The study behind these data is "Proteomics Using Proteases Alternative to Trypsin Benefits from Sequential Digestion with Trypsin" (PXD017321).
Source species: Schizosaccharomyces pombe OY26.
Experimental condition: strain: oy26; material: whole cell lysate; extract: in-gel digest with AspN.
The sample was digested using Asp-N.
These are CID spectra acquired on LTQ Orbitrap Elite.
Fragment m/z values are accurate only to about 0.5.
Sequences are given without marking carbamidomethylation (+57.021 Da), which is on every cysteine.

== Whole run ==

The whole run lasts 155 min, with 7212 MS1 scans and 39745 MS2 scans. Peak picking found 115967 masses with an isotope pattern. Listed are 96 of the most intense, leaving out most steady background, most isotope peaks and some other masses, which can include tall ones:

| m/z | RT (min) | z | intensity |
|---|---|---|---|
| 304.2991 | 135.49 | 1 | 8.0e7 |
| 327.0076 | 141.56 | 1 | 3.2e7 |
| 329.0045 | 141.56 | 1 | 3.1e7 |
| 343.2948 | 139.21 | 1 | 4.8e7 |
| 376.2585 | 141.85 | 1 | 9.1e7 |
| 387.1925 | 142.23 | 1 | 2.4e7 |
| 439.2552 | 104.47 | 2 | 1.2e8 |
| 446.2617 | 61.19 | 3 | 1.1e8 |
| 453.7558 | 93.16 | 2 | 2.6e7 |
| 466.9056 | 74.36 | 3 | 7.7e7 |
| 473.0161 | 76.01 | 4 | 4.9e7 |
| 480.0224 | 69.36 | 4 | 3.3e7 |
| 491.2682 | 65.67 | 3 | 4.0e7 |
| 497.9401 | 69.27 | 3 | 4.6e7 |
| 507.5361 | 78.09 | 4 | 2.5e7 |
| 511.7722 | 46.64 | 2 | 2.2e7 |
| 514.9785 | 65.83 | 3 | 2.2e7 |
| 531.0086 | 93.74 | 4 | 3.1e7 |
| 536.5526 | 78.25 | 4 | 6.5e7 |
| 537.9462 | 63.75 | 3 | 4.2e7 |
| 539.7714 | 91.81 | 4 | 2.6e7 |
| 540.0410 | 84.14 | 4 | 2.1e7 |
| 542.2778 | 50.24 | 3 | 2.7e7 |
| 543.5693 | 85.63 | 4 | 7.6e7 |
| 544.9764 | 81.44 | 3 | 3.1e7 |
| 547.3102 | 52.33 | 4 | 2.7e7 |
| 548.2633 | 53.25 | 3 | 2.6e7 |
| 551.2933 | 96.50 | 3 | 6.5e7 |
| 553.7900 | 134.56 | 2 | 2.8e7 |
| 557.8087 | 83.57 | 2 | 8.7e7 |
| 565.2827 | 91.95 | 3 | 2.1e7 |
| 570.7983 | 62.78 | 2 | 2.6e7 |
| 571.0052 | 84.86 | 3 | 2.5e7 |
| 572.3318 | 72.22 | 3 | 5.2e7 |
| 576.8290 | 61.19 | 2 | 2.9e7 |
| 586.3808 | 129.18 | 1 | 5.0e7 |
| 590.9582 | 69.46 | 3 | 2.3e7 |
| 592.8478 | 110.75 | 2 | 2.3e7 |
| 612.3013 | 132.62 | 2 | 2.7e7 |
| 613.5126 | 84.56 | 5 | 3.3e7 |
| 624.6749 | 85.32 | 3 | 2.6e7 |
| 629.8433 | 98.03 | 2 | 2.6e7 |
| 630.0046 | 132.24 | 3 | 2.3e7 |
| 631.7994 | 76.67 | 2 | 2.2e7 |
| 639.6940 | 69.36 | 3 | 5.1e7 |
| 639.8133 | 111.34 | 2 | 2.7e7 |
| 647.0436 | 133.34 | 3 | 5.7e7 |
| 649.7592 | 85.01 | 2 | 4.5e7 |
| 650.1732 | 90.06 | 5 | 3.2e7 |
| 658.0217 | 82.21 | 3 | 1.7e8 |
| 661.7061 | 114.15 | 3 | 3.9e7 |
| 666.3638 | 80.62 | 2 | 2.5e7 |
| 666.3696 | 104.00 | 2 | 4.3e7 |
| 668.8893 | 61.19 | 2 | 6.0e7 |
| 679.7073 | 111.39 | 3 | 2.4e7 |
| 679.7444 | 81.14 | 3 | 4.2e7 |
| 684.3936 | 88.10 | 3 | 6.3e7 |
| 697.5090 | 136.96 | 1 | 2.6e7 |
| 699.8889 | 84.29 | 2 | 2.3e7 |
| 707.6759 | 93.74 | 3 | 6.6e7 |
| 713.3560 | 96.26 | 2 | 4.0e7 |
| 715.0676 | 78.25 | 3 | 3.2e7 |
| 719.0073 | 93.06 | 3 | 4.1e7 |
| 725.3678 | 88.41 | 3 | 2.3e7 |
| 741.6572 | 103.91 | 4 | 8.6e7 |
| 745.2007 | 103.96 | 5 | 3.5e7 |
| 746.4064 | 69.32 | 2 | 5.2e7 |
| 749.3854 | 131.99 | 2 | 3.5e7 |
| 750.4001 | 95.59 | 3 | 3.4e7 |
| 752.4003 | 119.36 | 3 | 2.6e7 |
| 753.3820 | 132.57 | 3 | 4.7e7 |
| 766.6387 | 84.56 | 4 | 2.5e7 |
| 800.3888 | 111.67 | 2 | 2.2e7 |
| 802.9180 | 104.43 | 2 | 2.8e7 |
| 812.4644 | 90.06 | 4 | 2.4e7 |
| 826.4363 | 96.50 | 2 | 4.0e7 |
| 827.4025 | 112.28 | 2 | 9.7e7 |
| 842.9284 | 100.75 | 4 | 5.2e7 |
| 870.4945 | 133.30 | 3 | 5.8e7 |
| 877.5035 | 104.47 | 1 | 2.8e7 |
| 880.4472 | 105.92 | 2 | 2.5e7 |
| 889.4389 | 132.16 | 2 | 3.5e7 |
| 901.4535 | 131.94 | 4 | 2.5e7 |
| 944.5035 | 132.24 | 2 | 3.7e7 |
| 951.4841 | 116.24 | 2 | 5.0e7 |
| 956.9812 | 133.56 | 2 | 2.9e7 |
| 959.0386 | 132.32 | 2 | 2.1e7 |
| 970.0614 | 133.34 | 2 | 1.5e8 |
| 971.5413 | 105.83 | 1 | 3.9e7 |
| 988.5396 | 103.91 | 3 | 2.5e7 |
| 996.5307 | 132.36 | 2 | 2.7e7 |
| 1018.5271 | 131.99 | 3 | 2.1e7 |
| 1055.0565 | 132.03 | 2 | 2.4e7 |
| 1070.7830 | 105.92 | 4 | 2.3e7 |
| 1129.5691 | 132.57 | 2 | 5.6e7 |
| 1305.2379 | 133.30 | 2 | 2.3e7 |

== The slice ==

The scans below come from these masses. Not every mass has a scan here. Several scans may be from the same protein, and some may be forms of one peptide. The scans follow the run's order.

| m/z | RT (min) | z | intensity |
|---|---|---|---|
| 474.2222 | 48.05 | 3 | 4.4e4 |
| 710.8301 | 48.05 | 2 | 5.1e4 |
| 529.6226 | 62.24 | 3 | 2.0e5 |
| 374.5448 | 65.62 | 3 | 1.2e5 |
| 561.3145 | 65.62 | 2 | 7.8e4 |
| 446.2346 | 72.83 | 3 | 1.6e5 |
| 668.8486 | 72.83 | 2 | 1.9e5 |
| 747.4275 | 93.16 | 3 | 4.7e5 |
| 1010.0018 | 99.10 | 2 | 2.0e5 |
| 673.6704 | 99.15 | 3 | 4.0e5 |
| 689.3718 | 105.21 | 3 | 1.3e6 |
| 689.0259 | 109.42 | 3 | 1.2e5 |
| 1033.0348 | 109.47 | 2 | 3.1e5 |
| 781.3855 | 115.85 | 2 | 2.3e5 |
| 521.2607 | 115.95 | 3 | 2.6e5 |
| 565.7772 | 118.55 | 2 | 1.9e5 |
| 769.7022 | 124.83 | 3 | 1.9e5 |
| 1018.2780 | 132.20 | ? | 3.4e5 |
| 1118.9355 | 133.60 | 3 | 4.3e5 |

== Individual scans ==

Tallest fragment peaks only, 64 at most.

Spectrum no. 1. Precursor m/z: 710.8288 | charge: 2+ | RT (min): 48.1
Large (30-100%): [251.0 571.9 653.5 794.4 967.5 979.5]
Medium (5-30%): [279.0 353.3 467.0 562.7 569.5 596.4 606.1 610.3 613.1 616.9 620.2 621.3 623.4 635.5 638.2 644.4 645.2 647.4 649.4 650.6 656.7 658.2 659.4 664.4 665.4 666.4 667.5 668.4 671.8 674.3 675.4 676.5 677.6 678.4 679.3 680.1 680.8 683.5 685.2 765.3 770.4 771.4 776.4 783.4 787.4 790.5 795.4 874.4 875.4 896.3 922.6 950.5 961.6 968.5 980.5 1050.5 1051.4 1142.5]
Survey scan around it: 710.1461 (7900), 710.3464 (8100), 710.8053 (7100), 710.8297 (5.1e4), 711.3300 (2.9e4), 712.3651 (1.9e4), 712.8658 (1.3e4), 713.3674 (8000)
Labelled peaks:
* 353.3 = y3
* 638.2 = y6
* 794.4 = y7
* 922.6 = y8
* 979.5 = y9
* 1142.5 = y10
* 571.9 = y10++
* 653.5 = y11++
* 279.0 = b2
* 783.4 = b6
* 896.3 = b7
* 967.5 = b8
* 776.4 = y7-H2O
* 610.3 = b5-NH3
* 765.3 = b6-H2O
* 950.5 = b8-NH3
* 1050.5 = b9-H2O
* 251.0 = a2
* 795.4 = y7 M+1
* 968.5 = b8 M+1
* 980.5 = y9 M+1
* 1051.4 = b9-H2O M+1
Candidate: DYYGKRLATCSS [0.99]
Source protein: Protein transport protein sec13 (sec13, O94319)

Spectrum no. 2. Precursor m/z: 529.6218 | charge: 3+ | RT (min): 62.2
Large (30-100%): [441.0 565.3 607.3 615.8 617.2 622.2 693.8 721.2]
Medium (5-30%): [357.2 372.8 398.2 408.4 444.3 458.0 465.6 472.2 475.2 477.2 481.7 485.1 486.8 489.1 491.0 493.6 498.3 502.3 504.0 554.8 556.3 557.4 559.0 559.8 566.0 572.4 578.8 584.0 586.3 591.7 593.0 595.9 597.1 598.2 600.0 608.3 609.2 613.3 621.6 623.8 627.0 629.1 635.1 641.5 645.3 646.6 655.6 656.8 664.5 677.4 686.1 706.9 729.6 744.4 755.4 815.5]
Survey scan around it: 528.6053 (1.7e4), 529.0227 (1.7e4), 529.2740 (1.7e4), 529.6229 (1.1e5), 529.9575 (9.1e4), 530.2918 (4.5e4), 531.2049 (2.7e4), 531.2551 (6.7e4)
Labelled peaks:
* 357.2 = y3
* 444.3 = y4
* 607.3 = y5
* 744.4 = y6
* 815.5 = y7
* 408.4 = y7++
* 565.3 = y10++
* 622.2 = y11++
* 686.1 = y12++
* 729.6 = y13++
* 572.4 = b10++
* 615.8 = b11++
* 664.5 = b12++
* 721.2 = b13++
* 608.3 = y5 M+1
Candidate: (+42.01)-SSKLTVNAHYSPLK [0.99]
Source protein: Uncharacterized transporter C22F8.04 (SPAC22F8.04, Q9UUI8)

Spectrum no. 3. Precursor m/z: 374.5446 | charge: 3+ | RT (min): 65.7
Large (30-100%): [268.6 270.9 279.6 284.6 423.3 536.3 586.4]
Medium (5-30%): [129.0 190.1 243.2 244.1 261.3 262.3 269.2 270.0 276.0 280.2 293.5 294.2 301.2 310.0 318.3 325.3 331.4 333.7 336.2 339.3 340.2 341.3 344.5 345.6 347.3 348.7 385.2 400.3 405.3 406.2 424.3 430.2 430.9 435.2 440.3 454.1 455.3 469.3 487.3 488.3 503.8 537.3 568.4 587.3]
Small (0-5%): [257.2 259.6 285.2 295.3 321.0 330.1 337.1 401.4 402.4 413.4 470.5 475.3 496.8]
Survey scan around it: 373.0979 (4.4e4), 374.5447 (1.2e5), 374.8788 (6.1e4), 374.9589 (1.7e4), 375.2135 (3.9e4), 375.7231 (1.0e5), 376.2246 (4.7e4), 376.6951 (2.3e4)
Labelled peaks:
* 294.2 = y2
* 423.3 = y3
* 536.3 = y4
* 268.6 = y4++
* 318.3 = y5++
* 503.8 = y9++
* 301.2 = b3
* 400.3 = b4
* 487.3 = b5
* 586.4 = b6
* 405.3 = y3-H2O
* 469.3 = b5-H2O
* 568.4 = b6-H2O
* 341.3 = b7-H2O++
* 424.3 = y3 M+1
* 470.5 = b5-H2O M+1
* 537.3 = y4 M+1
* 587.3 = b6 M+1
Candidate: DGKVSVLEFK [0.99]
Source protein: Protein transport protein sec13 (sec13, O94319)

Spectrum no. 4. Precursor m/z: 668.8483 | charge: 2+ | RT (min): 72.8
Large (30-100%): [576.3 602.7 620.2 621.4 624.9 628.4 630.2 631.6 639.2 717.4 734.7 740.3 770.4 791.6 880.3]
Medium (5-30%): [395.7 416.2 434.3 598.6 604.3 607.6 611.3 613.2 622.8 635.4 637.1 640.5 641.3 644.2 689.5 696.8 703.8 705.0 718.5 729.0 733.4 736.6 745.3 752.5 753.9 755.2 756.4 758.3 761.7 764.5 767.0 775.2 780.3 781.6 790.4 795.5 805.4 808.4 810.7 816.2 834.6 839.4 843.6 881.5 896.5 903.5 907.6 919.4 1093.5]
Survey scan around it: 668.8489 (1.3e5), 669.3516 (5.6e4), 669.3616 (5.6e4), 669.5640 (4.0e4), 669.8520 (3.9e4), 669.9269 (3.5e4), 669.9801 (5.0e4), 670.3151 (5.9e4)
Labelled peaks:
* 434.3 = y4
* 620.2 = y5
* 733.4 = y6
* 880.3 = y7
* 1093.5 = y9
* 611.3 = y10++
* 604.3 = b5
* 717.4 = b6
* 903.5 = b7
* 631.6 = b10++
* 416.2 = y4-H2O
* 718.5 = b6 M+1
* 881.5 = y7 M+1
Candidate: DKNVFIWTKEG [0.99]
Source protein: Protein transport protein sec13 (sec13, O94319)

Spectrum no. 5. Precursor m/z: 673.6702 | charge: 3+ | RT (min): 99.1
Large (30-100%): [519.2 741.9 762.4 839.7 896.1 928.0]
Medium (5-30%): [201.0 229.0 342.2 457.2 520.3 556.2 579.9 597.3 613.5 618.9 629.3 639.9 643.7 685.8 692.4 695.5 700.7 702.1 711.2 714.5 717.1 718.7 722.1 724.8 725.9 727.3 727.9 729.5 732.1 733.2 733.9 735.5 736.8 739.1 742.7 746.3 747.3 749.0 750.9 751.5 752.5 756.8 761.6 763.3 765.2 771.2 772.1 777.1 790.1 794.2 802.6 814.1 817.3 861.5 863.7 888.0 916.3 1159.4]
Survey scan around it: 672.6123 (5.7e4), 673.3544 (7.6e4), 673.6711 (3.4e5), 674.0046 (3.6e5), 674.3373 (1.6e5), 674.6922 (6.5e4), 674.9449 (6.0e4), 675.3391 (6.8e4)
Labelled peaks:
* 519.2 = y4
* 762.4 = y6
* 861.5 = y7
* 639.9 = y11++
* 790.1 = y14++
* 839.7 = y15++
* 896.1 = y16++
* 229.0 = b2
* 342.2 = b3
* 556.2 = b5
* 579.9 = b11++
* 629.3 = b12++
* 750.9 = b14++
* 863.7 = b16++
* 741.9 = b14-H2O++
* 520.3 = y4 M+1
* 763.3 = y6 M+1
Candidate: DLIVDNASMQAVSRPQQF [0.99]
Source protein: Isocitrate dehydrogenase [NAD] subunit 1, mitochondrial (idh1, O13696)

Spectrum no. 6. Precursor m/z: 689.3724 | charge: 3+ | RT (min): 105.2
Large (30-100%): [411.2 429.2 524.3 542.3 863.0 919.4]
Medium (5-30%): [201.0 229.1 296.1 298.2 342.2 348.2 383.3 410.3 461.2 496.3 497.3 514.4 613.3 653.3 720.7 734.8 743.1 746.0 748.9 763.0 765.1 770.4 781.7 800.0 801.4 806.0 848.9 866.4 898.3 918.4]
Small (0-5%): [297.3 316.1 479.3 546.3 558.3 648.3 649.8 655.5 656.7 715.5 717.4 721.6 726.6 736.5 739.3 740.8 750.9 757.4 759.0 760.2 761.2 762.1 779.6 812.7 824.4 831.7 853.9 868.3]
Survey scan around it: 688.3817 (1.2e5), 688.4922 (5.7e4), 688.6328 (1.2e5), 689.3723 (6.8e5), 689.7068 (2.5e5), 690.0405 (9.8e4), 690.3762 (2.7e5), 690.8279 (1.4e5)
Labelled peaks:
* 734.8 = y13++
* 770.4 = y14++
* 806.0 = y15++
* 863.0 = y16++
* 919.4 = y17++
* 229.1 = b2
* 342.2 = b3
* 201.0 = a2
Candidate: DLINAATYSVIEEGKTLTK [0.90]
Source protein: Isocitrate dehydrogenase [NAD] subunit 1, mitochondrial (idh1, O13696)

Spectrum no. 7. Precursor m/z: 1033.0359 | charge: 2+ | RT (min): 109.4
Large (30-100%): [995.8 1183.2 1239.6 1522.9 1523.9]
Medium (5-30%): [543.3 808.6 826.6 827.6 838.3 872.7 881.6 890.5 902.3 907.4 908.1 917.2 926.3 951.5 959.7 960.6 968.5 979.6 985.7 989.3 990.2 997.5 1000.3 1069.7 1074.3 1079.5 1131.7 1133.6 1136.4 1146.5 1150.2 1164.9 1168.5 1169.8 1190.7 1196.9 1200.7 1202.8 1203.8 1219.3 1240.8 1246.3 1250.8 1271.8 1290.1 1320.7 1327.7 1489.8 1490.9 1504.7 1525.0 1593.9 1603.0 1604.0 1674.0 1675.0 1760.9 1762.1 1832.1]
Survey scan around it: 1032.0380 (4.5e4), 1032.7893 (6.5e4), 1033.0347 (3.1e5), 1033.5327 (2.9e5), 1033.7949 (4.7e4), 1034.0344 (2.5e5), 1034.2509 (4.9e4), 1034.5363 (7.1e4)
Labelled peaks:
* 968.5 = y9
* 1069.7 = y10
* 1239.6 = y12
* 1522.9 = y15
* 1593.9 = y16
* 890.5 = y17++
* 926.3 = y18++
* 543.3 = b5
* 826.6 = b8
* 1489.8 = b14
* 1603.0 = b15
* 1674.0 = b16
* 1760.9 = b17
* 1832.1 = b18
* 808.6 = b8-H2O
* 1079.5 = b11-H2O
* 1240.8 = y12 M+1
* 1490.9 = b14 M+1
* 1523.9 = y15 M+1
* 1604.0 = b15 M+1
* 1675.0 = b16 M+1
* 1762.1 = b17 M+1
Candidate: DVAWAPSVGLTKTYLASASQ [0.99]
Source protein: Protein transport protein sec13 (sec13, O94319)

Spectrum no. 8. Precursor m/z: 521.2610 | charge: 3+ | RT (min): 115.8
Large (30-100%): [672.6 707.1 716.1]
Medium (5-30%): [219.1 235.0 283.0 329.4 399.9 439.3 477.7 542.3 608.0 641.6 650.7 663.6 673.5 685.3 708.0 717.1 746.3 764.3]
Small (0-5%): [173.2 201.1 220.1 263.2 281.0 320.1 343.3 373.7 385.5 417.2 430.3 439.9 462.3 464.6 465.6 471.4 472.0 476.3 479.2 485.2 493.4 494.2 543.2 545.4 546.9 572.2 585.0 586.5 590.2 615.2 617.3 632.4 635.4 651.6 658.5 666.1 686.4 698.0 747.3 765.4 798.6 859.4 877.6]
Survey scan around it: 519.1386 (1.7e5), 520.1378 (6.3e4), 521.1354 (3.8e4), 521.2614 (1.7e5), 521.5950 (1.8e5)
Labelled peaks:
* 219.1 = y2
* 479.2 = y4
* 635.4 = y5
* 764.3 = y6
* 877.6 = y7
* 439.3 = y7++
* 650.7 = y11++
* 263.2 = b2
* 685.3 = b6
* 343.3 = b6++
* 798.6 = b7
* 399.9 = b7++
* 542.3 = b9++
* 608.0 = b10++
* 672.6 = b11++
* 716.1 = b12++
* 477.7 = b12+++
* 707.1 = b12-H2O++
* 235.0 = a2
* 641.6 = y11-H2O++ or y11-NH3++
* 686.4 = b6 M+1
* 765.4 = y6 M+1
Candidate: DFTHAILERMESL [0.99]
Source protein: Isocitrate dehydrogenase [NAD] subunit 1, mitochondrial (idh1, O13696)

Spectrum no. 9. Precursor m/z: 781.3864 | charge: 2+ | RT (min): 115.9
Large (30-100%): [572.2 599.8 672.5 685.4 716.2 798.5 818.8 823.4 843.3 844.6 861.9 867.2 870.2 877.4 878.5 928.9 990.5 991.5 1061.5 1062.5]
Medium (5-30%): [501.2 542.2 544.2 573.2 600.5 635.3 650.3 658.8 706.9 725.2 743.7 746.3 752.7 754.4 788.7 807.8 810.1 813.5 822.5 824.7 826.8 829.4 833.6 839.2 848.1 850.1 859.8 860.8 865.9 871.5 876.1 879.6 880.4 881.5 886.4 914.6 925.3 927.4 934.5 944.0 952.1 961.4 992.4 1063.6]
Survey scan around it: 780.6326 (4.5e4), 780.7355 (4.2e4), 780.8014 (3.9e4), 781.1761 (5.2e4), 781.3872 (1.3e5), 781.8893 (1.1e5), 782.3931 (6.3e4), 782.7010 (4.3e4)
The same neutral mass as scan 8, at another charge and at about the same time. Recurring here: that scan's b6, b7, y5, y7 and y11++.
Labelled peaks:
* 635.3 = y5
* 877.4 = y7
* 990.5 = y8
* 1061.5 = y9
* 599.8 = y10++
* 650.3 = y11++
* 501.2 = b4
* 572.2 = b5
* 685.4 = b6
* 798.5 = b7
* 927.4 = b8
* 746.3 = y6-H2O
* 544.2 = a5
* 573.2 = b5 M+1
* 878.5 = y7 M+1
* 991.5 = y8 M+1
* 1062.5 = y9 M+1
Candidate: DFTHAILERMESL [0.99]
Source protein: Isocitrate dehydrogenase [NAD] subunit 1, mitochondrial (idh1, O13696)

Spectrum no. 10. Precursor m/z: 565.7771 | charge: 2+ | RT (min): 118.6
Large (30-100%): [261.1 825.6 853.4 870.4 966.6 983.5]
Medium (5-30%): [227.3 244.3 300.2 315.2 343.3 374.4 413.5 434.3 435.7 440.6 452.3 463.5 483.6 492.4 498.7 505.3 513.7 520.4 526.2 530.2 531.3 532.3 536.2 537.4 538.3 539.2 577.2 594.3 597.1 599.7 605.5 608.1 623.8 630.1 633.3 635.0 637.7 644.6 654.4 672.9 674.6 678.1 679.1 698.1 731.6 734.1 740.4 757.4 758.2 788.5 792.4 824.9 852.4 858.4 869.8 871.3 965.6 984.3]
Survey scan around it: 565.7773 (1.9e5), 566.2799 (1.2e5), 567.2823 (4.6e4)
Labelled peaks:
* 261.1 = y2
* 374.4 = y3
* 788.5 = y6
* 343.3 = b4
* 757.4 = b7
* 870.4 = b8
* 983.5 = b9
* 852.4 = b8-H2O
* 853.4 = b8-NH3
* 965.6 = b9-H2O
* 966.6 = b9-NH3
* 315.2 = a4
* 758.2 = b7 M+1
* 871.3 = b8 M+1
* 984.3 = b9 M+1
Candidate: DAGVNNWILE [0.99]
Source protein: Protein transport protein sec13 (sec13, O94319)

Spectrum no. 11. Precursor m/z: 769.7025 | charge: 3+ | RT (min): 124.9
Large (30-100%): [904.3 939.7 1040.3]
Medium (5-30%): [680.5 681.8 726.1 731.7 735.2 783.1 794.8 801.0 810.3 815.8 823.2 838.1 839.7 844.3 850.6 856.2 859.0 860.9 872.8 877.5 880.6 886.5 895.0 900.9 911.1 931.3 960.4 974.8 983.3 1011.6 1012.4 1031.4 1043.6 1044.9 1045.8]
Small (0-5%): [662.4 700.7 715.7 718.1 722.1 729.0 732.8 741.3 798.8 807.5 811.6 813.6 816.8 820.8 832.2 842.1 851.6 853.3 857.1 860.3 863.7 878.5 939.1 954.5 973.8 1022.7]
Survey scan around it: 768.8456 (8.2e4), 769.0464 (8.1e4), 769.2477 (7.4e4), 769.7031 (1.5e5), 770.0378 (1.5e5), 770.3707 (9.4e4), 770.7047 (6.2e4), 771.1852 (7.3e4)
Labelled peaks:
* 877.5 = y7
* 810.3 = y14++
* 904.3 = y16++
* 939.7 = y17++
* 983.3 = y18++
* 1011.6 = y19++
* 1040.3 = y20++
* 1044.9 = b20++
* 1043.6 = y9-H2O
* 878.5 = y7 M+1
Candidate: DLGGSASTGDFTHAILERMESL [0.90]
Source protein: Isocitrate dehydrogenase [NAD] subunit 1, mitochondrial (idh1, O13696)

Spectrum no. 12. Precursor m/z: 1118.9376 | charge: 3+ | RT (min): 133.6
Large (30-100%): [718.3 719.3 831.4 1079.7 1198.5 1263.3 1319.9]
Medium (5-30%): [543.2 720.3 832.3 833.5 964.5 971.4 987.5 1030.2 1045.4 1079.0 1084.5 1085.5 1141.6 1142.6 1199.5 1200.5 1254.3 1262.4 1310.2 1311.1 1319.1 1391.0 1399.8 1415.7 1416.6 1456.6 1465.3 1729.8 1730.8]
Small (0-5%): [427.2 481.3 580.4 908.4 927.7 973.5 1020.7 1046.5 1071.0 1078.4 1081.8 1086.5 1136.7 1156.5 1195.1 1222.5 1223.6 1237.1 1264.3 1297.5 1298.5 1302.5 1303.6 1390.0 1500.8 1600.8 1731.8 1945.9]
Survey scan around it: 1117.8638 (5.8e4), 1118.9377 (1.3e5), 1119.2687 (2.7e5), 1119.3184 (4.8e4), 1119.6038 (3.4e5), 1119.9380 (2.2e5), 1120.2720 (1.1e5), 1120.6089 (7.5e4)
Labelled peaks:
* 718.3 = y7
* 831.4 = y8
* 987.5 = y10
* 1141.6 = y12
* 1198.5 = y13
* 1297.5 = y14
* 1237.1 = y26++
* 427.2 = b4
* 1045.4 = b9
* 1302.5 = b12
* 1415.7 = b13
* 1729.8 = b16
* 1079.0 = b21++
* 1262.4 = b26++
* 1319.1 = b27++
* 1310.2 = b27-H2O++
* 1084.5 = y11 or b10-H2O
* 719.3 = y7 M+1
* 832.3 = y8 M+1
* 1046.5 = b9 M+1
* 1142.6 = y12 M+1
* 1199.5 = y13 M+1
* 1298.5 = y14 M+1
* 1416.6 = b13 M+1
Candidate: DVLVMPNLYGSILSNIGSALVGGPGVIPGANFGR [0.90]
Source protein: Isocitrate dehydrogenase [NAD] subunit 1, mitochondrial (idh1, O13696)

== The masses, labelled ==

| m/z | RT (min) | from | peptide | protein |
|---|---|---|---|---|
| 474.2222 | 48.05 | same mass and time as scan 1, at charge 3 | DYYGKRLATCSS | sec13 |
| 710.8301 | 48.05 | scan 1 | DYYGKRLATCSS | sec13 |
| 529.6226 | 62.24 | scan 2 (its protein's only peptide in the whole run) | (+42.01)-SSKLTVNAHYSPLK | SPAC22F8.04 (rests on one peptide) |
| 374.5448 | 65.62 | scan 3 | DGKVSVLEFK | sec13 |
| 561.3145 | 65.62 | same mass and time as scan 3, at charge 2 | DGKVSVLEFK | sec13 |
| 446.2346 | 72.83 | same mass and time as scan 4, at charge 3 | DKNVFIWTKEG | sec13 |
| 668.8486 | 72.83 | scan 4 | DKNVFIWTKEG | sec13 |
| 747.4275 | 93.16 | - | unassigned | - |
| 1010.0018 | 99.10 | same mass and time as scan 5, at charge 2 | DLIVDNASMQAVSRPQQF | idh1 |
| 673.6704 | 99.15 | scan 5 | DLIVDNASMQAVSRPQQF | idh1 |
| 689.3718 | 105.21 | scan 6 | DLINAATYSVIEEGKTLTK | idh1 |
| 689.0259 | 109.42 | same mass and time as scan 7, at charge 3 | DVAWAPSVGLTKTYLASASQ | sec13 |
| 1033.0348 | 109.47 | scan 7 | DVAWAPSVGLTKTYLASASQ | sec13 |
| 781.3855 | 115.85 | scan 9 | DFTHAILERMESL | idh1 |
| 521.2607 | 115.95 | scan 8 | DFTHAILERMESL | idh1 |
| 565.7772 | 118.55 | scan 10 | DAGVNNWILE | sec13 |
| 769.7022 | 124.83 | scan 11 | DLGGSASTGDFTHAILERMESL | idh1 |
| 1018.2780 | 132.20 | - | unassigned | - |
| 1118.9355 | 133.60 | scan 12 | DVLVMPNLYGSILSNIGSALVGGPGVIPGANFGR | idh1 |

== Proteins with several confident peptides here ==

- Scans 1, 3, 4, 7 and 10: 5 peptides of Protein transport protein sec13 (sec13, O94319). These scans cover residues 18-29, 122-131, 189-198 and 210-240 of its 297 residues.
- Scans 5, 6, 8, 9, 11 and 12: 5 peptides of Isocitrate dehydrogenase [NAD] subunit 1, mitochondrial (idh1, O13696). These scans cover residues 220-271 and 316-356 of its 356 residues.